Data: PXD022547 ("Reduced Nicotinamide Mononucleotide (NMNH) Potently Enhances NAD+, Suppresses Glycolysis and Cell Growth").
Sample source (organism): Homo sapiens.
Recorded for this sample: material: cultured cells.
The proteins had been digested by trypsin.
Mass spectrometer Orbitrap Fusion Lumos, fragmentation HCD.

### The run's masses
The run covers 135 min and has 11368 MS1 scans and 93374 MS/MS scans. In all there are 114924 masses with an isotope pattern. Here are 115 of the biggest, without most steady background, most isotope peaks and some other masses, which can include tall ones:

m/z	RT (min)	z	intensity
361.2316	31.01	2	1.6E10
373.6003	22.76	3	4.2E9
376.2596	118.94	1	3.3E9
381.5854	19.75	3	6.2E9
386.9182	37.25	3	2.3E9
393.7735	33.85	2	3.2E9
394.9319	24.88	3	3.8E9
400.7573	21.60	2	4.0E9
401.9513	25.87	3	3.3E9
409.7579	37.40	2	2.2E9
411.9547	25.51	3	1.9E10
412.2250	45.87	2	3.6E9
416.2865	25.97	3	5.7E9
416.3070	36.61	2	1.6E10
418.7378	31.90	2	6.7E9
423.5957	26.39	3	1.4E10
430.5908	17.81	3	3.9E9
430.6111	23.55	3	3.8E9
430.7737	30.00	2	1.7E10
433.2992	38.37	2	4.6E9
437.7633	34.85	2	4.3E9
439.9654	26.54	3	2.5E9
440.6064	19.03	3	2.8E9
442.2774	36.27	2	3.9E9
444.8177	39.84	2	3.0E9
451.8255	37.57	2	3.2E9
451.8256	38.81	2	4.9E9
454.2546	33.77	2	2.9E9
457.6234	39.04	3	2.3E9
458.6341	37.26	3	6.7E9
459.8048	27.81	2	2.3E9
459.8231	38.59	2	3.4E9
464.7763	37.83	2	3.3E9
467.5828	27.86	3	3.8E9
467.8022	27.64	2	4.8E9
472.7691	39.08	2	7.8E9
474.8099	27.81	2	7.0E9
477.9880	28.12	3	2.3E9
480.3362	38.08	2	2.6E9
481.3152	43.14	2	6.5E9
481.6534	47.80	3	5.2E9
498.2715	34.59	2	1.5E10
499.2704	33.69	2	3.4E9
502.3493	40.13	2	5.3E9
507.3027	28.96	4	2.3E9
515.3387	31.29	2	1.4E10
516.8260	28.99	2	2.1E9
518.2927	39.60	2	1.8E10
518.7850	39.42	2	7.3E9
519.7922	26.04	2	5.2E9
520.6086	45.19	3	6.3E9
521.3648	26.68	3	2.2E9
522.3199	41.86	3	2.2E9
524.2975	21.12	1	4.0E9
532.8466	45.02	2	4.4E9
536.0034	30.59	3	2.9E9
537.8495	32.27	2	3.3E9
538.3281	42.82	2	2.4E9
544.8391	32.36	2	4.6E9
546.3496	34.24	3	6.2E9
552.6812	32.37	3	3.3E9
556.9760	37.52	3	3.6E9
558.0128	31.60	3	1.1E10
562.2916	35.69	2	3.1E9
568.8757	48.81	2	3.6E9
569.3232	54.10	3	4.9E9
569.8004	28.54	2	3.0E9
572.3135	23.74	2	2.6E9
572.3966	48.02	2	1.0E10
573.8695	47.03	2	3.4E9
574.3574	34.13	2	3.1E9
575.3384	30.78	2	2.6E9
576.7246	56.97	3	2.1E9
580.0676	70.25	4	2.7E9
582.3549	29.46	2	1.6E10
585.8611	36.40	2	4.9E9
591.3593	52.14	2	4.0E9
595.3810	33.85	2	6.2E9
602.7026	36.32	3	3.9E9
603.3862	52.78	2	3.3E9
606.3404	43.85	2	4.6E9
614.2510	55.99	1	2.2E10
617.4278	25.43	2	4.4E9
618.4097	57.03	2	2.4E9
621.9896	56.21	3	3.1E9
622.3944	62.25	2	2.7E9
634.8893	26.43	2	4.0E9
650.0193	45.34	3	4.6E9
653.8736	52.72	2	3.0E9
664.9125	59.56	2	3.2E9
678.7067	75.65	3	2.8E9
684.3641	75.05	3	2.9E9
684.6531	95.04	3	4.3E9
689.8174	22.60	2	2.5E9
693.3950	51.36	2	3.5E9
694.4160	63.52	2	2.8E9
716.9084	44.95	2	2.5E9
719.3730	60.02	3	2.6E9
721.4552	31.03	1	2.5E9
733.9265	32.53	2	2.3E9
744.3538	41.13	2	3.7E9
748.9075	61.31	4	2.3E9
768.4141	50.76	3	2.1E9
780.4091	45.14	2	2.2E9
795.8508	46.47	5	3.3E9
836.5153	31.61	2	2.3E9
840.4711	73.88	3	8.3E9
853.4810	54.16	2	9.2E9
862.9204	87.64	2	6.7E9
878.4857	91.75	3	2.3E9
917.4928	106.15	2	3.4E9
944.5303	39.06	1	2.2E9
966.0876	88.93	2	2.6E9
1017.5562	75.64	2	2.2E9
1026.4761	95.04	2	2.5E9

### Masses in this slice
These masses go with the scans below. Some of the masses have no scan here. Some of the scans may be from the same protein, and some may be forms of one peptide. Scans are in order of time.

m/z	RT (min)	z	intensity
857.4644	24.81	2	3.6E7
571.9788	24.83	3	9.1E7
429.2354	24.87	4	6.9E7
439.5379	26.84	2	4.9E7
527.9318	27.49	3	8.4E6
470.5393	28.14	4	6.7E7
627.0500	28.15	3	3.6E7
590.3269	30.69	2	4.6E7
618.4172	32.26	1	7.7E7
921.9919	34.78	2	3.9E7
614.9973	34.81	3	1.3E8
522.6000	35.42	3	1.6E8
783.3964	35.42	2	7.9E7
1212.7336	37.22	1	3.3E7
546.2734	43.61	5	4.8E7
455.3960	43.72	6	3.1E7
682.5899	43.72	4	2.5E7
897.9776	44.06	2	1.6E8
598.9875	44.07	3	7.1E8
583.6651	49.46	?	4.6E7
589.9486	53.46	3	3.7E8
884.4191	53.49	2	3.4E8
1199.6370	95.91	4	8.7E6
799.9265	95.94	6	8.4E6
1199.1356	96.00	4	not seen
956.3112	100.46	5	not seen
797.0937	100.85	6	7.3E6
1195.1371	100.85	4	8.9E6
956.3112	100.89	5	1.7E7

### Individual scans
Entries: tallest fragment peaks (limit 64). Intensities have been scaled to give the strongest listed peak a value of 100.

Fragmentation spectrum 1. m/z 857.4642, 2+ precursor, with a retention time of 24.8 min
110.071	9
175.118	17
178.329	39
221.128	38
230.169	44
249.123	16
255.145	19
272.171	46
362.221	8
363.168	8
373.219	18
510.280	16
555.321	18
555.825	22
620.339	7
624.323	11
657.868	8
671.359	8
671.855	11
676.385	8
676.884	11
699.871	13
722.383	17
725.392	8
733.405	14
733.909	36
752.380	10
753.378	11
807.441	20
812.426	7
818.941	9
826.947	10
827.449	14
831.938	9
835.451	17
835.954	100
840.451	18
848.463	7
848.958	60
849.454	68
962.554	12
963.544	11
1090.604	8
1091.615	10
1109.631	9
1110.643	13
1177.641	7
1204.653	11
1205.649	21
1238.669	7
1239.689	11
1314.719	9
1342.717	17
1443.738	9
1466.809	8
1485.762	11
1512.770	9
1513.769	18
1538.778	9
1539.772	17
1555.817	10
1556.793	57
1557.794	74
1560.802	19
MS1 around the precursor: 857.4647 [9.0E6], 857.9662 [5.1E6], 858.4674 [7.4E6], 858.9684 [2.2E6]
Fragment matches: y1 +R (175.118) | y2 +P (272.171) | y3 +T (373.219) | y4 +H (510.280) | y5 +N (624.323) | y6 +Q (752.380) | y7 +K(tmt) (1109.631) | y7(2+) (555.321) | y8 +E (1238.669) | y9(2+) +L (676.385) | y10(2+) +N (733.405) | b2 +TF (249.123) | b3 +N (363.168) | b6 +LEK(tmt) (962.554) | b7 +Q (1090.604) | b8 +N (1204.653) | b9(2+) +H (671.359) | y2-NH3 (255.145) | y7-H2O (1091.615) | a2 (221.128) | p-H2O(2+) (848.463) | p-NH3(2+) (848.958) | immonium H (110.071) | cleaved tag (230.169) | y7(2+) iso1 (555.825) | b9(2+) iso1 (671.855) | y9(2+) iso1 (676.884) | p-NH3(2+) iso1 (849.454)
Best match: TFNLEK(tmt)QNHTPR (0.99)
Protein: Non-POU domain-containing octamer-binding protein (NONO, Q15233)

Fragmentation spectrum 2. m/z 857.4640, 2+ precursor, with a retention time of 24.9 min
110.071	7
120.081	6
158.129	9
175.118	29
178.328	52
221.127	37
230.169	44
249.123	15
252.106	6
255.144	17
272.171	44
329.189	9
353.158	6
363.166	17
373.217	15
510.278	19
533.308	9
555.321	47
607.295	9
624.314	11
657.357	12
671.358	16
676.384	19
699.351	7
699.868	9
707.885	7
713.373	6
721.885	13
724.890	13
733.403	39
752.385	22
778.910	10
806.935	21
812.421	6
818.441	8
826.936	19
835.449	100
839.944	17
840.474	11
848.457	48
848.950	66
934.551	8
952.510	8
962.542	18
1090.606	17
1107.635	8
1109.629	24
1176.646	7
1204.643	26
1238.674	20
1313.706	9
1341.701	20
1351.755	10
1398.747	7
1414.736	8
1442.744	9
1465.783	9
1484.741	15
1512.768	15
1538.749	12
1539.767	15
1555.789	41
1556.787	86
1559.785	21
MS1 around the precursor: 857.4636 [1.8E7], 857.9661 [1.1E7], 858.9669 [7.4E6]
The same precursor as scan 1 and at about the same time. Shared peaks include scan 1's y4, y5, y6, y7, y7(2+), y8, y9(2+) and y10(2+).
Fragment matches: y1 +R (175.118) | y2 +P (272.171) | y3 +T (373.217) | y4 +H (510.278) | y5 +N (624.314) | y6 +Q (752.385) | y7 +K(tmt) (1109.629) | y7(2+) (555.321) | y8 +E (1238.674) | y9 +L (1351.755) | y9(2+) (676.384) | y10 +N (1465.783) | y10(2+) (733.403) | y11(2+) +F (806.935) | b2 +TF (249.123) | b3 +N (363.166) | b6 +LEK(tmt) (962.542) | b7 +Q (1090.606) | b8 +N (1204.643) | b9 +H (1341.701) | b9(2+) (671.358) | b10 +T (1442.744) | b10(2+) (721.885) | y2-NH3 (255.144) | y5-NH3 (607.295) | y10-NH3(2+) (724.890) | b10-NH3(2+) (713.373) | a2 (221.127) | a6 (934.551) | a8 (1176.646) | a9 (1313.706) | p-H2O(2+) (848.457) | p-NH3(2+) (848.950) | int NH (252.106) | int NHT (353.158) | immonium H (110.071) | immonium F (120.081) | cleaved tag (230.169)
Best match: TFNLEK(tmt)QNHTPR (0.99)
Protein: Non-POU domain-containing octamer-binding protein (NONO, Q15233)

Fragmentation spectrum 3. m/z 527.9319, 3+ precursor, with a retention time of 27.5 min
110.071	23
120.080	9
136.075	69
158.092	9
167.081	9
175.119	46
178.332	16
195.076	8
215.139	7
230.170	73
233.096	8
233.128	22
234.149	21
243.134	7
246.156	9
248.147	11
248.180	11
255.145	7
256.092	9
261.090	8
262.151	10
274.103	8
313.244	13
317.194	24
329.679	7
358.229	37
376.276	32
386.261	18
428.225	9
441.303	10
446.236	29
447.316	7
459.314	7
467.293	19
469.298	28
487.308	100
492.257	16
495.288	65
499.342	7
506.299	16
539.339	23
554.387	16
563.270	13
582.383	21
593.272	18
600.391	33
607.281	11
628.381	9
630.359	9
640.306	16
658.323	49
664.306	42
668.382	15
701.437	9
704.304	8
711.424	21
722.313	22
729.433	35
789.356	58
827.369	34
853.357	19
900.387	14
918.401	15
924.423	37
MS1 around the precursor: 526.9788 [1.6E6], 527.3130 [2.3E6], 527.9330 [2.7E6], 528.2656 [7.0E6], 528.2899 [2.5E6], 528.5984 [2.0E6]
Fragment matches: y1 +R (175.119) | y2 +A (246.156) | y3 +A (317.194) | y4 +E (446.236) | y5 +M(ox) (593.272) | y6 +E (722.313) | y7 +M (853.357) | b2 +EK(tmt) (487.308) | b3 +L (600.391) | b4 +E (729.433) | y1-NH3 (158.092) | y4-H2O (428.225) | y6-H2O (704.304) | y7-CH4SO (789.356) | y8-CH4SO (918.401) | b2-H2O (469.298) | b3-H2O (582.383) | b4-H2O (711.424) | a2 (459.314) | a4 (701.437) | cleaved tag (230.170)
Best match: EK(tmt)LEMEM(ox)EAAR (0.99)
Protein: Non-POU domain-containing octamer-binding protein (NONO, Q15233)

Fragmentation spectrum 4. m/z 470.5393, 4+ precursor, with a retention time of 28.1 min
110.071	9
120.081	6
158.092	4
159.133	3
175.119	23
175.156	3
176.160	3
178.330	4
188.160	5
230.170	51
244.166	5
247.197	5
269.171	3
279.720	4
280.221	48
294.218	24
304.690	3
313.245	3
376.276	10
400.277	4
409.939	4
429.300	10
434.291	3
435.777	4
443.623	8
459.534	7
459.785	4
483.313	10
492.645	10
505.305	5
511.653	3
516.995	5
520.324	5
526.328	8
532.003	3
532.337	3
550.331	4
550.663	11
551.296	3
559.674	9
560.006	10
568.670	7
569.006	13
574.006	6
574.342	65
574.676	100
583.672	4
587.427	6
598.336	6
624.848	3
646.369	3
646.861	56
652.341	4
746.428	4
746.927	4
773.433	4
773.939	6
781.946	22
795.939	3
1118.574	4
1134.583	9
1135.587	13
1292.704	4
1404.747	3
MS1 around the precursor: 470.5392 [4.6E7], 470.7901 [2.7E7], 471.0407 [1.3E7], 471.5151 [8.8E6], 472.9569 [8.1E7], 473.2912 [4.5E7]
Fragment matches: y1 +R (175.119) | y4 +FTQ (551.296) | y5 +T (652.341) | y6(2+) +K(tmt) (505.305) | y8(2+) +GE (598.336) | y9 +P (1292.704) | y9(2+) (646.861) | b1 +(tmt)-K(tmt) (587.427) | b1(2+) (294.218) | b4(2+) +PGE (435.777) | b5(3+) +K(tmt) (409.939) | b6(3+) +T (443.623) | b7(3+) +F (492.645) | b8(3+) +T (526.328) | y1-NH3 (158.092) | immonium F (120.081) | cleaved tag (230.170)
Best match: (tmt)-K(tmt)PGEK(tmt)TFTQR (0.99)
Protein: Non-POU domain-containing octamer-binding protein (NONO, Q15233)

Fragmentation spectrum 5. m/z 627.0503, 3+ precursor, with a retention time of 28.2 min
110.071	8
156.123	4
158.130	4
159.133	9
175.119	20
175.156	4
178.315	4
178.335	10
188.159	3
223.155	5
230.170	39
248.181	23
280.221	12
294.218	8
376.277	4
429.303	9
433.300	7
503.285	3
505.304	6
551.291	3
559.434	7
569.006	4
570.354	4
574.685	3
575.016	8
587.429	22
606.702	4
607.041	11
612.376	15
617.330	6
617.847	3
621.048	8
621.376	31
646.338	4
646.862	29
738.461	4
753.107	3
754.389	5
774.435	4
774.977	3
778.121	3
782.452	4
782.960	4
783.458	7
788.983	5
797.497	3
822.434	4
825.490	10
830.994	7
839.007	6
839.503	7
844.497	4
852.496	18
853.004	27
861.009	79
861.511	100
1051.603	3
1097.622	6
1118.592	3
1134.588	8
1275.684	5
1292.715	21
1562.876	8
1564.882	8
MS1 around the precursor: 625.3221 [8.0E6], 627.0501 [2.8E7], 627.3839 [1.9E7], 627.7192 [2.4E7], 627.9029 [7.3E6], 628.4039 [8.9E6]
The same neutral mass as scan 4, in a different charge state and at about the same time. Recurring here: that scan's b1, b1(2+), y1, y4, y6(2+), y9 and y9(2+).
Fragment matches: y1 +R (175.119) | y4 +FTQ (551.291) | y6(2+) +K(tmt)T (505.304) | y9 +PGE (1292.715) | y9(2+) (646.862) | b1 +(tmt)-K(tmt) (587.429) | b1(2+) (294.218) | b7(2+) (738.461) | b8(2+) +T (788.983) | y9-NH3 (1275.684) | b9-NH3(2+) (844.497) | a1 (559.434) | p-H2O(3+) (621.048) | p-NH3(3+) (621.376) | cleaved tag (230.170)
Best match: (tmt)-K(tmt)PGEK(tmt)TFTQR (0.99)
Protein: Non-POU domain-containing octamer-binding protein (NONO, Q15233)

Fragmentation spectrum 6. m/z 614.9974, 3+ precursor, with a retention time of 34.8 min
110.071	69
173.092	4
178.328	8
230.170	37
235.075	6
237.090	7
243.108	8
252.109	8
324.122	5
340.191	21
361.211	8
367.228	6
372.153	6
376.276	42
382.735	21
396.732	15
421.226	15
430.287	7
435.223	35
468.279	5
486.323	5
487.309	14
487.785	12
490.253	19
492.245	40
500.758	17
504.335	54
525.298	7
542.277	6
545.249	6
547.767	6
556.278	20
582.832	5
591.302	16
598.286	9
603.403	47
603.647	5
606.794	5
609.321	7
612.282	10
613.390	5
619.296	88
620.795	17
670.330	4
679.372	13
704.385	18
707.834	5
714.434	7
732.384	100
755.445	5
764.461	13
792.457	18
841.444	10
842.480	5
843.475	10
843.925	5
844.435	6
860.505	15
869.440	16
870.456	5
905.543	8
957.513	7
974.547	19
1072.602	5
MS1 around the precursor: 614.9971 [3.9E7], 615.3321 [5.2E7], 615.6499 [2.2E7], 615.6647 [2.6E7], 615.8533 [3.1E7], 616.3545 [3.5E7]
Fragment matches: y1 +K(tmt) (376.276) | y2 +Q (504.335) | y3 +V (603.403) | y5 +QE (860.505) | y6 +N (974.547) | b1 +(tmt)-M (361.211) | b2 +E (490.253) | b3 +E (619.296) | b4 +L (732.384) | b5 +H (869.440) | b5(2+) (435.223) | b6(2+) +N (492.245) | b7(2+) +Q (556.278) | b8(2+) +E (620.795) | b9(2+) +V (670.330) | y2-H2O (486.323) | y2-NH3 (487.309) | y4-H2O (714.434) | y5-NH3 (843.475) | y6-NH3 (957.513) | b7-NH3(2+) (547.767) | b8-NH3(2+) (612.282) | a3 (591.302) | a4 (704.385) | a5 (841.444) | p-NH3(3+) (609.321) | int NQ (243.108) | int HN (252.109) | int NQE (372.153) | immonium H (110.071) | cleaved tag (230.170)
Best match: (tmt)-MEELHNQEVQK(tmt) (0.99)
Protein: Non-POU domain-containing octamer-binding protein (NONO, Q15233)

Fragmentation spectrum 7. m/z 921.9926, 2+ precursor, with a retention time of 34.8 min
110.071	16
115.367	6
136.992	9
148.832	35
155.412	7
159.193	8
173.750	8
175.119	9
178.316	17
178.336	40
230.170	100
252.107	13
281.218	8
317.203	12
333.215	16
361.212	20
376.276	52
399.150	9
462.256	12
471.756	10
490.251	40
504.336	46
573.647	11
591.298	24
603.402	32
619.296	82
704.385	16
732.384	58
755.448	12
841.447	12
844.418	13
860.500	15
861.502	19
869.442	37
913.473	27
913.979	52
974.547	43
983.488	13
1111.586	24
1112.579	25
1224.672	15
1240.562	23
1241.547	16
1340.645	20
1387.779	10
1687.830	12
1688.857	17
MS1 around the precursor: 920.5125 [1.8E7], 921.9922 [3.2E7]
Same neutral mass as scan 6, at another charge and at about the same time. Recurring here: that scan's b3, b4, b5, y1, y2, y3, y5 and y6.
Fragment matches: y1 +K(tmt) (376.276) | y2 +Q (504.336) | y3 +V (603.402) | y5 +QE (860.500) | y6 +N (974.547) | y7 +H (1111.586) | y8 +L (1224.672) | b1 +(tmt)-M (361.212) | b2 +E (490.251) | b3 +E (619.296) | b4 +L (732.384) | b5 +H (869.442) | b6 +N (983.488) | b8 +QE (1240.562) | a1 (333.215) | a2 (462.256) | a3 (591.298) | a4 (704.385) | a5 (841.447) | p-NH3(2+) (913.473) | int HN (252.107) | immonium H (110.071) | cleaved tag (230.170) | p-NH3(2+) iso1 (913.979)
Best match: (tmt)-MEELHNQEVQK(tmt) (0.99)
Protein: Non-POU domain-containing octamer-binding protein (NONO, Q15233)

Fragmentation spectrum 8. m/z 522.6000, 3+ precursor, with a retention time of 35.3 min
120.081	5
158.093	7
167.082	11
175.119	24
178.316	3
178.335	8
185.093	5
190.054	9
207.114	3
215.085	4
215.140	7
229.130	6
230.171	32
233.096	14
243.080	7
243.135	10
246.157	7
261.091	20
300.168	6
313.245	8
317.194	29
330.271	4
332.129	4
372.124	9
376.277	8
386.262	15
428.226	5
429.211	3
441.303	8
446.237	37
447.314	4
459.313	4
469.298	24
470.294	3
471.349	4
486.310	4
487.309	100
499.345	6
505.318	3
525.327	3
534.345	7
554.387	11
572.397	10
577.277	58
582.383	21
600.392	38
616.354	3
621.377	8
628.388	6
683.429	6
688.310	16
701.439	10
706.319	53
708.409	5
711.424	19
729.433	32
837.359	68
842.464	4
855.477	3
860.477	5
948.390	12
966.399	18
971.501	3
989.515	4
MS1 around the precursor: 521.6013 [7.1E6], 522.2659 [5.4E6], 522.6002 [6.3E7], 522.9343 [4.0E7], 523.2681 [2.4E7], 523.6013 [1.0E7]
Relative to scan 3, the neutral mass is about 16.00 Da lighter. Recurring here: scan 3's b2, b3, b4, y1, y2, y3 and y4. Moved by the same mass: scan 3's y5 to 577.277, y6 to 706.319, y7 to 837.359.
Fragment matches: y1 +R (175.119) | y2 +A (246.157) | y3 +A (317.194) | y4 +E (446.237) | y5 +M (577.277) | y6 +E (706.319) | y7 +M (837.359) | y8 +E (966.399) | b2 +EK(tmt) (487.309) | b3 +L (600.392) | b4 +E (729.433) | b5 +M (860.477) | b6 +E (989.515) | y1-NH3 (158.093) | y2-NH3 (229.130) | y3-NH3 (300.168) | y4-H2O (428.226) | y4-NH3 (429.211) | y6-H2O (688.310) | y8-H2O (948.390) | b2-H2O (469.298) | b3-H2O (582.383) | b4-H2O (711.424) | b5-H2O (842.464) | b6-H2O (971.501) | a2 (459.313) | a3 (572.397) | a4 (701.439) | int LE-CO (215.140) | int EM-CO (233.096) | int EM-H2O (243.080) | int LE (243.135) | int EM (261.091) | int MEA (332.129) | int K(tmt)L (471.349) | cleaved tag (230.171)
Best match: EK(tmt)LEMEMEAAR (0.99)
Protein: Non-POU domain-containing octamer-binding protein (NONO, Q15233)

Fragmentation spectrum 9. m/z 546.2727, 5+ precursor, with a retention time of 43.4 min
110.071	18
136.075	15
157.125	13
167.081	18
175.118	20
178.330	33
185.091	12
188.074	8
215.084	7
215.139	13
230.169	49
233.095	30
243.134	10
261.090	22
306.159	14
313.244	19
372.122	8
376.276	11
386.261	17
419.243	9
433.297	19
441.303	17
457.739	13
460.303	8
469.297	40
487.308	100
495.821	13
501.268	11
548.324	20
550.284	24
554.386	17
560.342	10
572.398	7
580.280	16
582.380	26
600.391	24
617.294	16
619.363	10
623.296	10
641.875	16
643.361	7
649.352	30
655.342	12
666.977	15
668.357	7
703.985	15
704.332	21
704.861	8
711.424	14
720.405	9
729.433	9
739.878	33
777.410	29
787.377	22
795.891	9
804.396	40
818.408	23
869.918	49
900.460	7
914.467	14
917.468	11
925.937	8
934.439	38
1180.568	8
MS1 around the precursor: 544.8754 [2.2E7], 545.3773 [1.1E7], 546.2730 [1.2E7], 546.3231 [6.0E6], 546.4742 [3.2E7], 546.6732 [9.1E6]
Compared with scan 8, the neutral mass is about 1161.55 Da heavier. Recurring here: scan 8's b2, b3, b4 and y1.
Fragment matches: y1 +R (175.118) | y2 +M (306.159) | y3 +L (419.243) | y4 +M (550.284) | y5 +V (649.352) | y6 +Q (777.410) | y7 +H (914.467) | y7(2+) (457.739) | y9 +HE (1180.568) | y12(2+) +AAR (739.878) | y13(2+) +E (804.396) | y14(2+) +M (869.918) | y14(3+) (580.280) | y15(2+) +E (934.439) | y15(3+) (623.296) | y16(3+) +M (666.977) | b2 +EK(tmt) (487.308) | b3 +L (600.391) | b4 +E (729.433) | y13-NH3(2+) (795.891) | b2-H2O (469.297) | b3-H2O (582.380) | b4-H2O (711.424) | a3 (572.398) | int LE-CO (215.139) | int EM-CO (233.095) | int LE (243.134) | int EM (261.090) | immonium H (110.071) | cleaved tag (230.169)
Best match: EK(tmt)LEMEMEAARHEHQVMLMR (0.99)
Protein: Non-POU domain-containing octamer-binding protein (NONO, Q15233)

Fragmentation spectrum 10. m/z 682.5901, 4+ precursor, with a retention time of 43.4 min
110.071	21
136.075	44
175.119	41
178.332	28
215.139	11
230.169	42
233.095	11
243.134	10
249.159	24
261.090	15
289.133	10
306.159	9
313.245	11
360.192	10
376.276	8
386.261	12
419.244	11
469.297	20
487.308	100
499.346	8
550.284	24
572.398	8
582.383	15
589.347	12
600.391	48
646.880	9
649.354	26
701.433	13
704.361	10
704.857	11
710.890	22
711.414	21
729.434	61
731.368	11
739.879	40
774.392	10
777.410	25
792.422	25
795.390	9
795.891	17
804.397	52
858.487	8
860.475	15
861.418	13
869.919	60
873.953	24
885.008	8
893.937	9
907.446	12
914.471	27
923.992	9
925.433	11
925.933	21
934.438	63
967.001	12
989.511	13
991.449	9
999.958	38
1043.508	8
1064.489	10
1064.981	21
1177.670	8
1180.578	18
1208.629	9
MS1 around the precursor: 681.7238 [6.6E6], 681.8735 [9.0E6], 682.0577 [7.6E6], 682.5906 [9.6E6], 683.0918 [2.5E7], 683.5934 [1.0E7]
Same neutral mass as scan 9, in a different charge state and at about the same time. Shared peaks include scan 9's y5, y6, y7, y9, y12(2+), y13(2+), y14(2+) and y15(2+).
Fragment matches: y1 +R (175.119) | y2 +M (306.159) | y3 +L (419.244) | y4 +M (550.284) | y5 +V (649.354) | y6 +Q (777.410) | y7 +H (914.471) | y8 +E (1043.508) | y9 +H (1180.578) | y11(2+) +AR (704.361) | y12(2+) +A (739.879) | y13(2+) +E (804.397) | y14(2+) +M (869.919) | y15(2+) +E (934.438) | y16(2+) +M (999.958) | y17(2+) +E (1064.489) | b2 +EK(tmt) (487.308) | b3 +L (600.391) | b4 +E (729.434) | b5 +M (860.475) | b6 +E (989.511) | b11(2+) (774.392) | b13(2+) +HE (907.446) | y2-NH3 (289.133) | y12-NH3(2+) (731.368) | y13-H2O(2+) (795.390) | y13-NH3(2+) (795.891) | y15-H2O(2+) (925.433) | y15-NH3(2+) (925.933) | y16-NH3(2+) (991.449) | b2-H2O (469.297) | b3-H2O (582.383) | a3 (572.398) | int LE-CO (215.139) | int EM-CO (233.095) | int LE (243.134) | int EM (261.090) | immonium H (110.071) | cleaved tag (230.169) | y11(2+) iso1 (704.857) | y17(2+) iso1 (1064.981)
Best match: EK(tmt)LEMEMEAARHEHQVMLMR (0.99)
Protein: Non-POU domain-containing octamer-binding protein (NONO, Q15233)

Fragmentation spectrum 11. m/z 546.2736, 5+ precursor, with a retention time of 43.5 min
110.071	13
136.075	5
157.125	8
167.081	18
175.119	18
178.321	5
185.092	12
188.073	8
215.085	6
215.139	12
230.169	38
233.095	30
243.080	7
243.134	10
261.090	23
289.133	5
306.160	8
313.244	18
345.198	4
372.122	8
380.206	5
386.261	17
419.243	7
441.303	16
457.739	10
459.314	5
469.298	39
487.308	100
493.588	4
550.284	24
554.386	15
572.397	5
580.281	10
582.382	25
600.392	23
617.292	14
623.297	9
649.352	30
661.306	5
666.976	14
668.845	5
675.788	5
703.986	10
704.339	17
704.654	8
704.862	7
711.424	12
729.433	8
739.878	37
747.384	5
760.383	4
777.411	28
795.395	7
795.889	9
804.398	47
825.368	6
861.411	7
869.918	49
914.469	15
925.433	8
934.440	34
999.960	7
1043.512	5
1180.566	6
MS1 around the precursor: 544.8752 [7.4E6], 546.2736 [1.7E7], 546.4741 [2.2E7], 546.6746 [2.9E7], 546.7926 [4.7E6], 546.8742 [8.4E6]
Same neutral mass as scan 10, at another charge and at about the same time. Shared peaks include scan 10's y7, y8, y9, y12(2+), y13(2+), y14(2+), y15(2+) and y16(2+).
Fragment matches: y1 +R (175.119) | y2 +M (306.160) | y3 +L (419.243) | y4 +M (550.284) | y5 +V (649.352) | y6 +Q (777.411) | y7 +H (914.469) | y7(2+) (457.739) | y8 +E (1043.512) | y9 +H (1180.566) | y10(2+) +R (668.845) | y12(2+) +AA (739.878) | y12(3+) (493.588) | y13(2+) +E (804.398) | y14(2+) +M (869.918) | y14(3+) (580.281) | y15(2+) +E (934.440) | y15(3+) (623.297) | y16(2+) +M (999.960) | y16(3+) (666.976) | b2 +EK(tmt) (487.308) | b3 +L (600.392) | b4 +E (729.433) | y2-NH3 (289.133) | y6-NH3 (760.383) | y13-H2O(2+) (795.395) | y13-NH3(2+) (795.889) | y14-NH3(2+) (861.411) | y15-H2O(2+) (925.433) | b2-H2O (469.298) | b3-H2O (582.382) | b4-H2O (711.424) | a2 (459.314) | a3 (572.397) | int LE-CO (215.139) | int EM-CO (233.095) | int EM-H2O (243.080) | int LE (243.134) | int EM (261.090) | immonium H (110.071) | cleaved tag (230.169)
Best match: EK(tmt)LEMEMEAARHEHQVMLMR (0.99)
Protein: Non-POU domain-containing octamer-binding protein (NONO, Q15233)

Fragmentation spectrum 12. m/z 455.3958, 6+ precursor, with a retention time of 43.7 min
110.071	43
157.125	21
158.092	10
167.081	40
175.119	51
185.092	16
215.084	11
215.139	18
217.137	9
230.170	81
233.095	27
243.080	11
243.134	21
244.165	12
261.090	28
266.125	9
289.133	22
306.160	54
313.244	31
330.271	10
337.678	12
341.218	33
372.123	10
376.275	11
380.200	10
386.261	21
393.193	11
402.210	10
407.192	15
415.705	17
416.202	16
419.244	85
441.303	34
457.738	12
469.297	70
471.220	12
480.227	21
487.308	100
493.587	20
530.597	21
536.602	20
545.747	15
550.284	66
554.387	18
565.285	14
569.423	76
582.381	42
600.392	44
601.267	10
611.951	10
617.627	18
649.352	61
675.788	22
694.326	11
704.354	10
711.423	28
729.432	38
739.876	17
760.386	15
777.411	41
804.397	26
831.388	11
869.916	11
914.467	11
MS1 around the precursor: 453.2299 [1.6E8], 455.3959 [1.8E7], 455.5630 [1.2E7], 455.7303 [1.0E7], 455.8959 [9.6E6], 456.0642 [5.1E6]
The same neutral mass as scan 10, in a different charge state and at about the same time. Recurring here: scan 10's y4, y5, y6, y7, y11(2+), y12(2+), y13(2+) and y14(2+).
Fragment matches: y1 +R (175.119) | y2 +M (306.160) | y3 +L (419.244) | y4 +M (550.284) | y5 +V (649.352) | y6 +Q (777.411) | y7 +H (914.467) | y7(2+) (457.738) | y11(2+) (704.354) | y12(2+) +A (739.876) | y12(3+) (493.587) | y13(2+) +E (804.397) | y13(3+) (536.602) | y14(2+) +M (869.916) | b2 +EK(tmt) (487.308) | b3 +L (600.392) | b4 +E (729.432) | y1-NH3 (158.092) | y2-NH3 (289.133) | y6-NH3 (760.386) | b2-H2O (469.297) | b3-H2O (582.381) | b4-H2O (711.423) | int LE-CO (215.139) | int EM-CO (233.095) | int EM-H2O (243.080) | int LE (243.134) | int EM (261.090) | int HQ (266.125) | immonium H (110.071) | cleaved tag (230.170)
Best match: EK(tmt)LEMEMEAARHEHQVMLMR (0.99)
Protein: Non-POU domain-containing octamer-binding protein (NONO, Q15233)

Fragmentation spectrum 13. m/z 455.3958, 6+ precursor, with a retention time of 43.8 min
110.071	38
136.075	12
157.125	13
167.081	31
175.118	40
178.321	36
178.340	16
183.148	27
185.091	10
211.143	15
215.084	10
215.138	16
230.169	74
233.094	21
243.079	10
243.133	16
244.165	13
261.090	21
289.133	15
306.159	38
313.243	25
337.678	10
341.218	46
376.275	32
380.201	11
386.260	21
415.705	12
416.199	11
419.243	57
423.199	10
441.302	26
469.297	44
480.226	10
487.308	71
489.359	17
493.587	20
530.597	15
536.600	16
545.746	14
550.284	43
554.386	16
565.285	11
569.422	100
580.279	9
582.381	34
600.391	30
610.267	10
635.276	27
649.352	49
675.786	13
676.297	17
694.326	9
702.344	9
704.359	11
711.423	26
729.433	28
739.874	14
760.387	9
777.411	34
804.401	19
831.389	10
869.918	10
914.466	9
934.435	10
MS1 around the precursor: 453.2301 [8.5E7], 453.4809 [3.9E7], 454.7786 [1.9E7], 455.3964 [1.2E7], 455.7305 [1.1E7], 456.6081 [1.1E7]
The same precursor as scan 12 and at about the same time. Recurring here: scan 12's y6, y7, y11(2+), y12(2+), y12(3+), y13(2+), y13(3+) and y14(2+).
Fragment matches: y1 +R (175.118) | y2 +M (306.159) | y3 +L (419.243) | y4 +M (550.284) | y5 +V (649.352) | y6 +Q (777.411) | y7 +H (914.466) | y11(2+) (704.359) | y12(2+) +A (739.874) | y12(3+) (493.587) | y13(2+) +E (804.401) | y13(3+) (536.600) | y14(2+) +M (869.918) | y14(3+) (580.279) | y15(2+) +E (934.435) | b2 +EK(tmt) (487.308) | b3 +L (600.391) | b4 +E (729.433) | y2-NH3 (289.133) | y6-NH3 (760.387) | b2-H2O (469.297) | b3-H2O (582.381) | b4-H2O (711.423) | int LE-CO (215.138) | int EM-CO (233.094) | int EM-H2O (243.079) | int LE (243.133) | int EM (261.090) | immonium H (110.071) | cleaved tag (230.169)
Best match: EK(tmt)LEMEMEAARHEHQVMLMR (0.99)
Protein: Non-POU domain-containing octamer-binding protein (NONO, Q15233)

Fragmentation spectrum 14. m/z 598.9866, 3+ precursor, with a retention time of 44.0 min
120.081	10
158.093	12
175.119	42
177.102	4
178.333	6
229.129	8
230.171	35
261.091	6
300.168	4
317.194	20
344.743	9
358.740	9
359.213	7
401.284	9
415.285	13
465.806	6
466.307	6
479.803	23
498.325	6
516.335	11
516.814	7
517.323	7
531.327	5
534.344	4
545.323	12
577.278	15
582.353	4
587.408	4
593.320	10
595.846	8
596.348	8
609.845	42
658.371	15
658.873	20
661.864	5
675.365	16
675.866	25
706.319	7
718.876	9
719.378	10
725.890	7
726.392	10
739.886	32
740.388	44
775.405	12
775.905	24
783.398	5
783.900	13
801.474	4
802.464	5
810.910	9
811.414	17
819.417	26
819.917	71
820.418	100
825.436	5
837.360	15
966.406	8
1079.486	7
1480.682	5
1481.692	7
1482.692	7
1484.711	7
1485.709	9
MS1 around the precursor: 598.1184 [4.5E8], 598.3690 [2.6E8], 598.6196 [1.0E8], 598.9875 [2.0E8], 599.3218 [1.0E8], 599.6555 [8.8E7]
Relative to scan 8, this peptide measures about 229.16 Da heavier. The peaks in common include scan 8's y1, y3, y5, y6, y7 and y8.
Fragment matches: y1 +R (175.119) | y3 +AA (317.194) | y5 +ME (577.278) | y6 +E (706.319) | y7 +M (837.360) | y8 +E (966.406) | y9 +L (1079.486) | y10(2+) +K(tmt) (718.876) | b1 +(tmt)-E (359.213) | b2(2+) +K(tmt) (358.740) | b3(2+) +L (415.285) | b4(2+) +E (479.803) | b5(2+) +M (545.323) | b6(2+) +E (609.845) | b7(2+) +M (675.365) | b8(2+) +E (739.886) | b9(2+) +A (775.405) | y1-NH3 (158.093) | y2-NH3 (229.129) | y3-NH3 (300.168) | cleaved tag (230.171) | b7(2+) iso1 (675.866) | y10(2+) iso1 (719.378) | b8(2+) iso1 (740.388)
Best match: (tmt)-EK(tmt)LEMEMEAAR (0.99)
Protein: Non-POU domain-containing octamer-binding protein (NONO, Q15233)

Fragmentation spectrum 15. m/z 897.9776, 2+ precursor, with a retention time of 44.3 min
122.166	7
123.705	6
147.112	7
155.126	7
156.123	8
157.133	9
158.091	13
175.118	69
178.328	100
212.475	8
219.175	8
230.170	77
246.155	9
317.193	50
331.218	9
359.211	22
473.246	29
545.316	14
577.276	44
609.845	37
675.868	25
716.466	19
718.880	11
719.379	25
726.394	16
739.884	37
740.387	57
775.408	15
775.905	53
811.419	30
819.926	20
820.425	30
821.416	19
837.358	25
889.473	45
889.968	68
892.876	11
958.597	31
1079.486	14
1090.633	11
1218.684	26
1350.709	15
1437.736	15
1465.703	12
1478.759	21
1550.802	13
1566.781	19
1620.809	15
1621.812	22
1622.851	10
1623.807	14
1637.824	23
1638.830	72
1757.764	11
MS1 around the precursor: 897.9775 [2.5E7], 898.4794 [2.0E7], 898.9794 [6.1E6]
Same neutral mass as scan 14, in a different charge state and at about the same time. Shared peaks include that scan's b8(2+), b9(2+), y1, y3, y5, y7, y9 and y10(2+).
Fragment matches: y1 +R (175.118) | y2 +A (246.155) | y3 +A (317.193) | y5 +ME (577.276) | y7 +ME (837.358) | y9 +LE (1079.486) | y10(2+) +K(tmt) (718.880) | b1 +(tmt)-E (359.211) | b2 +K(tmt) (716.466) | b4 +LE (958.597) | b5(2+) +M (545.316) | b6 +E (1218.684) | b6(2+) (609.845) | b8 +ME (1478.759) | b8(2+) (739.884) | b9(2+) +A (775.408) | b10 +A (1620.809) | y1-NH3 (158.091) | a1 (331.218) | p-NH3(2+) (889.473) | cleaved tag (230.170) | b8(2+) iso1 (740.387) | p-NH3(2+) iso1 (889.968) | b10 iso1 (1621.812)
Best match: (tmt)-EK(tmt)LEMEMEAAR (0.99)
Protein: Non-POU domain-containing octamer-binding protein (NONO, Q15233)

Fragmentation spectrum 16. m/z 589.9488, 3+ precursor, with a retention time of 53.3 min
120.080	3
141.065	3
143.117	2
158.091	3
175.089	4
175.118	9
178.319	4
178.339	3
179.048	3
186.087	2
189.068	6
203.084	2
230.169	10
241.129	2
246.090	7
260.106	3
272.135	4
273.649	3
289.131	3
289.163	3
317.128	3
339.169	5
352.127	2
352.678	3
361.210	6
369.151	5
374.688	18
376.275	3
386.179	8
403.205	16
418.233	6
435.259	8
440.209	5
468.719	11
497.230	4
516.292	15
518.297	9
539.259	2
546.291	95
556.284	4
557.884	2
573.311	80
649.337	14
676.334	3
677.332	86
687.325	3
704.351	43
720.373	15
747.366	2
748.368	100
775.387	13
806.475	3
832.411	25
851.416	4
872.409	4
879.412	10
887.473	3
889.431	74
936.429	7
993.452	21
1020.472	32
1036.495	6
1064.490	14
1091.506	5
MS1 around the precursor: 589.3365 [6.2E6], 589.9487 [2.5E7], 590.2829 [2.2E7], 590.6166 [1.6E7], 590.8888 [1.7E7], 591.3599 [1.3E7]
Fragment matches: y1 +R (175.118) | y2 +N (289.163) | y3 +N (403.205) | y4 +I (516.292) | y5 +G (573.311) | y6 +M (704.351) | y6(2+) (352.678) | y7 +A (775.387) | y8 +G (832.411) | y9 +G (889.431) | y10 +M (1020.472) | y11 +A (1091.506) | b1 +(tmt)-M (361.210) | b2 +G (418.233) | b3 +Q (546.291) | b4 +M (677.332) | b5 +A (748.368) | b6 +M (879.412) | b7 +G (936.429) | b8 +G (993.452) | b9 +A (1064.490) | y1-NH3 (158.091) | y2-NH3 (272.135) | y3-NH3 (386.179) | y5-NH3 (556.284) | y6-NH3 (687.325) | y9-NH3 (872.409) | a3 (518.297) | a4 (649.337) | a5 (720.373) | a6 (851.416) | a9 (1036.495) | int MA-CO (175.089) | int GQ (186.087) | int MG (189.068) | int MA (203.084) | int MGG (246.090) | int QM (260.106) | int GQM (317.128) | cleaved tag (230.169)
Best match: (tmt)-MGQMAMGGAMGINNR (0.99)
Protein: Non-POU domain-containing octamer-binding protein (NONO, Q15233)

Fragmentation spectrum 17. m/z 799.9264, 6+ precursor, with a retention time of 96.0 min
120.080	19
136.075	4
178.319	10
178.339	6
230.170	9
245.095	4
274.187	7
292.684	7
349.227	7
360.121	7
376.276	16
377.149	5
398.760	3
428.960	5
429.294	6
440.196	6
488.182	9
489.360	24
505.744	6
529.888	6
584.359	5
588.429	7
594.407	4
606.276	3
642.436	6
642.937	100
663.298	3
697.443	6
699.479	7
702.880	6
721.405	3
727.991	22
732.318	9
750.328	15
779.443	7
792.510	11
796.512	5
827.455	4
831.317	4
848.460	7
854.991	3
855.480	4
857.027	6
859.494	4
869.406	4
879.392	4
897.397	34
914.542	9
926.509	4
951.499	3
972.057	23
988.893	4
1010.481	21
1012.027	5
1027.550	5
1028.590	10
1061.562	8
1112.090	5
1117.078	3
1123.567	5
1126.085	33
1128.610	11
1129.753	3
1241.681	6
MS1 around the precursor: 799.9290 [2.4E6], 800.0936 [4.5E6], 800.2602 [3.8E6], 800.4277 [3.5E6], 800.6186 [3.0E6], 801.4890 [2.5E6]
Fragment matches: y1 +K(tmt) (376.276) | y2 +I (489.360) | y3 +V (588.429) | y5(2+) +K(tmt)L (529.888) | y6(2+) +E (594.407) | y7(2+) +P (642.937) | y7(3+) (428.960) | y8(2+) +L (699.479) | y9(2+) +G (727.991) | y10(2+) +E (792.510) | y11(2+) +E (857.027) | y12(2+) +D (914.542) | y13(2+) +D (972.057) | y18(3+) (848.460) | b3 +(tmt)-C(cam)SE (606.276) | b4 +G (663.298) | b5 +S (750.328) | b6 +F (897.397) | b7 +L (1010.481) | b8 +L (1123.567) | b16(2+) (1012.027) | b17(2+) +V (1061.562) | b18(2+) +E (1126.085) | b5-H2O (732.318) | b6-H2O (879.392) | b18-H2O(2+) (1117.078) | a6 (869.406) | int PM(ox) (245.095) | int PM(ox)D (360.121) | int PM(ox)DQ (488.182) | int PEK(tmt) (584.359) | int LPEK(tmt) (697.443) | int PEK(tmt)LV (796.512) | immonium F (120.080) | cleaved tag (230.170) | y7(3+) iso1 (429.294)
Best match: (tmt)-C(cam)SEGSFLLTTFPRPVTVEPM(ox)DQLDDEEGLPEK(tmt)LVIK(tmt) picked at isotope +1 (0.95)
Protein: Non-POU domain-containing octamer-binding protein (NONO, Q15233)

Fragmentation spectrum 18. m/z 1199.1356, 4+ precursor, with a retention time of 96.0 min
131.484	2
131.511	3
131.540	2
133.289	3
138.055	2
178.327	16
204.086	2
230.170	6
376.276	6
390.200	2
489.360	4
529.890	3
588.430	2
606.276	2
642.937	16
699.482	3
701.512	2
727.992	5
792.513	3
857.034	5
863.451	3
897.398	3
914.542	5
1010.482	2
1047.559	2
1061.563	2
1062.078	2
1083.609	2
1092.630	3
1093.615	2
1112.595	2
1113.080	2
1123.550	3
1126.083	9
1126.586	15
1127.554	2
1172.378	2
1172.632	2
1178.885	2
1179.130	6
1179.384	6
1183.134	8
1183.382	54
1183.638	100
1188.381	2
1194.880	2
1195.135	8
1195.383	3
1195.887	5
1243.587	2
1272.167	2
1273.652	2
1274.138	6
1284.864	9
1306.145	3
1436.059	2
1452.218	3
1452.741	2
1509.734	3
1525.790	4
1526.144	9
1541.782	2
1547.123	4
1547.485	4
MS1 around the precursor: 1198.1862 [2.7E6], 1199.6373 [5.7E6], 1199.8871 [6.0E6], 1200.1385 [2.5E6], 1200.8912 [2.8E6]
Fragment matches: y1 +K(tmt) (376.276) | y2 +I (489.360) | y3 +V (588.430) | y4 +L (701.512) | y5(2+) +K(tmt) (529.890) | y7 +PE (1284.864) | y7(2+) (642.937) | y8(2+) +L (699.482) | y9(2+) +G (727.992) | y10(2+) +E (792.513) | y11(2+) +E (857.034) | y12(2+) +D (914.542) | y15(2+) +QLD (1092.630) | b1 +(tmt)-C(cam) (390.200) | b3 +SE (606.276) | b6 +GSF (897.398) | b7 +L (1010.482) | b13(2+) (863.451) | b17(2+) (1061.563) | b18(2+) +E (1126.083) | p-CH4SO(4+) (1183.134) | p-NH3(4+) (1194.880) | cleaved tag (230.170) | b18(2+) iso1 (1126.586) | p-NH3(4+) iso1 (1195.135) | p-NH3(4+) iso2 (1195.383)
Best match: (tmt)-C(cam)SEGSFLLTTFPRPVTVEPM(ox)DQLDDEEGLPEK(tmt)LVIK(tmt) (0.99)
Protein: Non-POU domain-containing octamer-binding protein (NONO, Q15233)

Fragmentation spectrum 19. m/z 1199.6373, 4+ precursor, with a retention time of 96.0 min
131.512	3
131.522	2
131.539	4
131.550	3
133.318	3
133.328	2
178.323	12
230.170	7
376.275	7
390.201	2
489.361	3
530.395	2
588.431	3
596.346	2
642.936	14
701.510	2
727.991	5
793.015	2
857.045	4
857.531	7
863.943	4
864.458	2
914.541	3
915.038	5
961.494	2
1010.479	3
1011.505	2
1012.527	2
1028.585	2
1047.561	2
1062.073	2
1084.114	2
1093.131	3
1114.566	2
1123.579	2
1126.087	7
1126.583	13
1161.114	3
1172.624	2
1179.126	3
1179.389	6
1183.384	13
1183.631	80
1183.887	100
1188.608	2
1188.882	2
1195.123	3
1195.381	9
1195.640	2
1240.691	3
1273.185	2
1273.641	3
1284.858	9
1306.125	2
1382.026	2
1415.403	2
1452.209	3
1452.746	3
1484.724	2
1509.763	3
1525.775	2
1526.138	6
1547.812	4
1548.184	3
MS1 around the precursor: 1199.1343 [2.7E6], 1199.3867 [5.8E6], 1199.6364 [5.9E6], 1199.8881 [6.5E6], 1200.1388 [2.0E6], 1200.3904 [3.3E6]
Fragment matches: y1 +K(tmt) (376.275) | y2 +I (489.361) | y3 +V (588.431) | y4 +L (701.510) | y7 +PEK(tmt) (1284.858) | y7(2+) (642.936) | y9(2+) +GL (727.991) | y11(2+) +EE (857.045) | y12(2+) +D (914.541) | y14(2+) +LD (1028.585) | b1 +(tmt)-C(cam) (390.201) | b7 (1010.479) | b8 +L (1123.579) | b15(2+) (961.494) | b18(2+) +TVE (1126.087) | y15-NH3(2+) (1084.114) | cleaved tag (230.170) | y12(2+) iso1 (915.038) | b18(2+) iso1 (1126.583)
Best match: (tmt)-C(cam)SEGSFLLTTFPRPVTVEPM(ox)DQLDDEEGLPEK(tmt)LVIK(tmt) picked at isotope +2 (0.85)
Protein: Non-POU domain-containing octamer-binding protein (NONO, Q15233)

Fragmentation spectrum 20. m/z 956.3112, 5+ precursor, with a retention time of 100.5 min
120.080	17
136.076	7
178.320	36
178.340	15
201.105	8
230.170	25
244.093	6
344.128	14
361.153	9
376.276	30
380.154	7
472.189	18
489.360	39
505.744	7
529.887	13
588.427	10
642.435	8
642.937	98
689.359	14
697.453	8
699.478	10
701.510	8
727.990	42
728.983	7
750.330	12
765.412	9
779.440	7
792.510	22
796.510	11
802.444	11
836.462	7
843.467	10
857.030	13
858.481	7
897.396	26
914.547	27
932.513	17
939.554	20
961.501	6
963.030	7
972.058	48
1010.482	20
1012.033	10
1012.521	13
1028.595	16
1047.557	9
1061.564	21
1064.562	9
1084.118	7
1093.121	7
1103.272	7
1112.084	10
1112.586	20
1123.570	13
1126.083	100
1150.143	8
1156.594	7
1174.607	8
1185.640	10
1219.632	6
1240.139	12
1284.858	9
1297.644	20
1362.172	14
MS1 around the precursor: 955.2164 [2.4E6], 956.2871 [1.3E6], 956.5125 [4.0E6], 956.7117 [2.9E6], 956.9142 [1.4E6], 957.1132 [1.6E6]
Against scan 18, this peptide measures about 15.99 Da lighter. Recurring here: scan 18's y5(2+), y7, y7(2+), y8(2+), y9(2+), y10(2+), y11(2+) and y12(2+).
Fragment matches: y1 +K(tmt) (376.276) | y2 +I (489.360) | y3 +V (588.427) | y4 +L (701.510) | y5(2+) +K(tmt) (529.887) | y7 +PE (1284.858) | y7(2+) (642.937) | y8(2+) +L (699.478) | y9(2+) +G (727.990) | y10(2+) +E (792.510) | y11(2+) +E (857.030) | y12(2+) +D (914.547) | y13(2+) +D (972.058) | y14(2+) +L (1028.595) | y16(2+) +DQ (1150.143) | b5 (750.330) | b6 +F (897.396) | b7 +L (1010.482) | b8 +L (1123.570) | b15(2+) (961.501) | b16(2+) +T (1012.033) | b17(2+) +V (1061.564) | b18(2+) +E (1126.083) | b19(2+) +P (1174.607) | b20(2+) +M (1240.139) | b21(2+) +D (1297.644) | y15-NH3(2+) (1084.118) | int DQ (244.093) | int PMD (344.128) | int PMDQ (472.189) | int PEK(tmt)LV (796.510) | immonium F (120.080) | cleaved tag (230.170)
Best match: (tmt)-C(cam)SEGSFLLTTFPRPVTVEPMDQLDDEEGLPEK(tmt)LVIK(tmt) (0.99)
Protein: Non-POU domain-containing octamer-binding protein (NONO, Q15233)

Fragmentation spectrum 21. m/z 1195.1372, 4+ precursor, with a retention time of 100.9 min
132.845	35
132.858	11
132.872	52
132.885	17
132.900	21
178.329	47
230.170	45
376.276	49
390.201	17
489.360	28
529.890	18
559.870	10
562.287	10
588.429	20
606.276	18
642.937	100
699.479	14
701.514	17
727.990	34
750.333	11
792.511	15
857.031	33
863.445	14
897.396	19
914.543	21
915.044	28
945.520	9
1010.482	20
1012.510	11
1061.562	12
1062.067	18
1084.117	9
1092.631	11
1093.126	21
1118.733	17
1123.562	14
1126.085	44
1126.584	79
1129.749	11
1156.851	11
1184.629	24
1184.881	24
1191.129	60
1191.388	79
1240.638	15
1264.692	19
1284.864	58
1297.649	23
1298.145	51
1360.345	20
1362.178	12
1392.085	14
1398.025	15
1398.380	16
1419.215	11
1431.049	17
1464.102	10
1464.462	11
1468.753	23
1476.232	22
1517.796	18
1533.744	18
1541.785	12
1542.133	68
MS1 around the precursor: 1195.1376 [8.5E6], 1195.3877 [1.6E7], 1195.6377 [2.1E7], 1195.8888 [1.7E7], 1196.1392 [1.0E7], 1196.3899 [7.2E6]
The same neutral mass as scan 20, at another charge and at about the same time. The peaks in common include scan 20's y5(2+), y7, y7(2+), y8(2+), y9(2+), y10(2+), y11(2+) and y12(2+).
Fragment matches: y1 +K(tmt) (376.276) | y2 +I (489.360) | y3 +V (588.429) | y4 +L (701.514) | y5(2+) +K(tmt) (529.890) | y7 +PE (1284.864) | y7(2+) (642.937) | y8(2+) +L (699.479) | y9(2+) +G (727.990) | y10(2+) +E (792.511) | y11(2+) +E (857.031) | y12(2+) +D (914.543) | y15(2+) +QLD (1092.631) | b1 +(tmt)-C(cam) (390.201) | b3 +SE (606.276) | b5 +GS (750.333) | b6 +F (897.396) | b7 +L (1010.482) | b8 +L (1123.562) | b13(2+) (863.445) | b17(2+) (1061.562) | b18(2+) +E (1126.085) | b21(2+) +PMD (1297.649) | y15-NH3(2+) (1084.117) | cleaved tag (230.170) | y12(2+) iso1 (915.044) | b17(2+) iso1 (1062.067) | y15(2+) iso1 (1093.126) | b18(2+) iso1 (1126.584) | b21(2+) iso1 (1298.145)
Best match: (tmt)-C(cam)SEGSFLLTTFPRPVTVEPMDQLDDEEGLPEK(tmt)LVIK(tmt) (0.99)
Protein: Non-POU domain-containing octamer-binding protein (NONO, Q15233)

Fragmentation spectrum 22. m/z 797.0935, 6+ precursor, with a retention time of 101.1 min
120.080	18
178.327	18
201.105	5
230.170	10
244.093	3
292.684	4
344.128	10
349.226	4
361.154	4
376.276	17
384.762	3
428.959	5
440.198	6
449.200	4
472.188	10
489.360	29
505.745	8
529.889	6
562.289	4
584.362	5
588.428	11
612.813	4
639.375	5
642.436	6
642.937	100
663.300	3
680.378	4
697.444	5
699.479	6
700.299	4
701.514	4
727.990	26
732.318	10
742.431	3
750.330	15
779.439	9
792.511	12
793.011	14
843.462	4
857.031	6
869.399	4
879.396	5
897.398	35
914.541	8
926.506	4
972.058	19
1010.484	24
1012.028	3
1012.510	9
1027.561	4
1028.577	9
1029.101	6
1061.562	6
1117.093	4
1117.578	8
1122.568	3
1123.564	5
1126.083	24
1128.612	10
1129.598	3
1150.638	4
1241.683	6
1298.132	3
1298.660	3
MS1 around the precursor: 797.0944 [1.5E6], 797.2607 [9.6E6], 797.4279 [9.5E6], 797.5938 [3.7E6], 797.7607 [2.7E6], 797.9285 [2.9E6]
Same neutral mass as scan 20, in a different charge state. Recurring here: that scan's y5(2+), y7(2+), y8(2+), y9(2+), y10(2+), y11(2+), y12(2+) and y13(2+).
Fragment matches: y1 +K(tmt) (376.276) | y2 +I (489.360) | y3 +V (588.428) | y4 +L (701.514) | y5(2+) +K(tmt) (529.889) | y7(2+) +PE (642.937) | y7(3+) (428.959) | y8(2+) +L (699.479) | y9(2+) +G (727.990) | y10(2+) +E (792.511) | y11(2+) +E (857.031) | y12(2+) +D (914.541) | y13(2+) +D (972.058) | b4 (663.300) | b5 +S (750.330) | b6 +F (897.398) | b7 +L (1010.484) | b8 +L (1123.564) | b16(2+) (1012.028) | b17(2+) +V (1061.562) | b18(2+) +E (1126.083) | b5-H2O (732.318) | b18-NH3(2+) (1117.578) | a6 (869.399) | int DQ (244.093) | int PMD (344.128) | int PMDQ (472.188) | int PEK(tmt) (584.362) | int LPEK(tmt) (697.444) | int PMDQLD (700.299) | immonium F (120.080) | cleaved tag (230.170) | y10(2+) iso1 (793.011)
Best match: (tmt)-C(cam)SEGSFLLTTFPRPVTVEPMDQLDDEEGLPEK(tmt)LVIK(tmt) (0.99)
Protein: Non-POU domain-containing octamer-binding protein (NONO, Q15233)

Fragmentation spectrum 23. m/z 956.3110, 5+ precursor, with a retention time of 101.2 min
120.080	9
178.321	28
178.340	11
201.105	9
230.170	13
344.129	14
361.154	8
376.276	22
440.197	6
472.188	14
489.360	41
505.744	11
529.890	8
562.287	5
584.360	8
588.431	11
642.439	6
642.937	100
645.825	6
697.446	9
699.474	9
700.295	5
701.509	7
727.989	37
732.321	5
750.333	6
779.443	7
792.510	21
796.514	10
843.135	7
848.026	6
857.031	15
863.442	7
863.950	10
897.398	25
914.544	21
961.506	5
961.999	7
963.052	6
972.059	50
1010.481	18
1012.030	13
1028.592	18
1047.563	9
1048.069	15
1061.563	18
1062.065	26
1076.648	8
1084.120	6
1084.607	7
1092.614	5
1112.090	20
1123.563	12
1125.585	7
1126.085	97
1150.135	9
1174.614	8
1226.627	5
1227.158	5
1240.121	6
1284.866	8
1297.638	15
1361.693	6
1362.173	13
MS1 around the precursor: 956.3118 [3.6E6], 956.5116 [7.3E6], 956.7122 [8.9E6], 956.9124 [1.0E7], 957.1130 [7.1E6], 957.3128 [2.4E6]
The same precursor as scan 20. Recurring here: that scan's y8(2+), y9(2+), y10(2+), y11(2+), y12(2+), y13(2+), y14(2+) and y16(2+).
Fragment matches: y1 +K(tmt) (376.276) | y2 +I (489.360) | y3 +V (588.431) | y4 +L (701.509) | y5(2+) +K(tmt) (529.890) | y7 +PE (1284.866) | y7(2+) (642.937) | y8(2+) +L (699.474) | y9(2+) +G (727.989) | y10(2+) +E (792.510) | y11(2+) +E (857.031) | y12(2+) +D (914.544) | y13(2+) +D (972.059) | y14(2+) +L (1028.592) | y16(2+) +DQ (1150.135) | y18(3+) +PM (843.135) | b5 (750.333) | b6 +F (897.398) | b7 +L (1010.481) | b8 +L (1123.563) | b13(2+) (863.442) | b15(2+) +PV (961.506) | b16(2+) +T (1012.030) | b17(2+) +V (1061.563) | b18(2+) +E (1126.085) | b19(2+) +P (1174.614) | b20(2+) +M (1240.121) | b21(2+) +D (1297.638) | y11-H2O(2+) (848.026) | y13-H2O(2+) (963.052) | y15-NH3(2+) (1084.120) | b5-H2O (732.321) | int PMD (344.129) | int PMDQ (472.188) | int PEK(tmt) (584.360) | int LPEK(tmt) (697.446) | int PMDQLD (700.295) | int PEK(tmt)LV (796.514) | immonium F (120.080) | cleaved tag (230.170) | b13(2+) iso1 (863.950) | b17(2+) iso1 (1062.065)
Best match: (tmt)-C(cam)SEGSFLLTTFPRPVTVEPMDQLDDEEGLPEK(tmt)LVIK(tmt) (0.99)
Protein: Non-POU domain-containing octamer-binding protein (NONO, Q15233)

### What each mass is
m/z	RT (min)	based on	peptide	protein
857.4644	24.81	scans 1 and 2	TFNLEK(tmt)QNHTPR	NONO
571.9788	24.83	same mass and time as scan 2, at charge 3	TFNLEK(tmt)QNHTPR	NONO
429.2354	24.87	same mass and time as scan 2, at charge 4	TFNLEK(tmt)QNHTPR	NONO
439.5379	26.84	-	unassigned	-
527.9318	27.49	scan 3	EK(tmt)LEMEM(ox)EAAR	NONO
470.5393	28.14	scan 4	(tmt)-K(tmt)PGEK(tmt)TFTQR	NONO
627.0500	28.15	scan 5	(tmt)-K(tmt)PGEK(tmt)TFTQR	NONO
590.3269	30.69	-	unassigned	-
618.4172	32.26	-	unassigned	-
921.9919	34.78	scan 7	(tmt)-MEELHNQEVQK(tmt)	NONO
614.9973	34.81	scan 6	(tmt)-MEELHNQEVQK(tmt)	NONO
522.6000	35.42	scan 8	EK(tmt)LEMEMEAAR	NONO
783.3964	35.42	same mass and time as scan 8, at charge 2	EK(tmt)LEMEMEAAR	NONO
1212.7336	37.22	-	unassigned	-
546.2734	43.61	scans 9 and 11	EK(tmt)LEMEMEAARHEHQVMLMR	NONO
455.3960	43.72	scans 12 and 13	EK(tmt)LEMEMEAARHEHQVMLMR	NONO
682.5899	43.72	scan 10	EK(tmt)LEMEMEAARHEHQVMLMR	NONO
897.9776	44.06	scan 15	(tmt)-EK(tmt)LEMEMEAAR	NONO
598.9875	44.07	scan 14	(tmt)-EK(tmt)LEMEMEAAR	NONO
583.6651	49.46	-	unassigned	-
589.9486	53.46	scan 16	(tmt)-MGQMAMGGAMGINNR	NONO
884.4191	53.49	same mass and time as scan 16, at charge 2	(tmt)-MGQMAMGGAMGINNR	NONO
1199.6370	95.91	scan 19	(tmt)-C(cam)SEGSFLLTTFPRPVTVEPM(ox)DQLDDEEGLPEK(tmt)LVIK(tmt) picked at isotope +2	NONO
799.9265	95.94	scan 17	(tmt)-C(cam)SEGSFLLTTFPRPVTVEPM(ox)DQLDDEEGLPEK(tmt)LVIK(tmt) picked at isotope +1	NONO
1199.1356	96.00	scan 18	(tmt)-C(cam)SEGSFLLTTFPRPVTVEPM(ox)DQLDDEEGLPEK(tmt)LVIK(tmt)	NONO
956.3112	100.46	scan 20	(tmt)-C(cam)SEGSFLLTTFPRPVTVEPMDQLDDEEGLPEK(tmt)LVIK(tmt)	NONO
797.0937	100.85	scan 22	(tmt)-C(cam)SEGSFLLTTFPRPVTVEPMDQLDDEEGLPEK(tmt)LVIK(tmt)	NONO
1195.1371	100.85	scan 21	(tmt)-C(cam)SEGSFLLTTFPRPVTVEPMDQLDDEEGLPEK(tmt)LVIK(tmt)	NONO
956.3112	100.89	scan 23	(tmt)-C(cam)SEGSFLLTTFPRPVTVEPMDQLDDEEGLPEK(tmt)LVIK(tmt)	NONO

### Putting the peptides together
- Scans 1, 2, 3, 4, 5, 6, 7, 8, 9, 10, 11, 12, 13, 14, 15, 16, 17, 18, 19, 20, 21, 22 and 23: 7 peptides of Non-POU domain-containing octamer-binding protein (NONO, Q15233). These scans cover residues 6-17, 64-73, 208-243, 294-313, 326-336 and 384-398 of its 471 residues.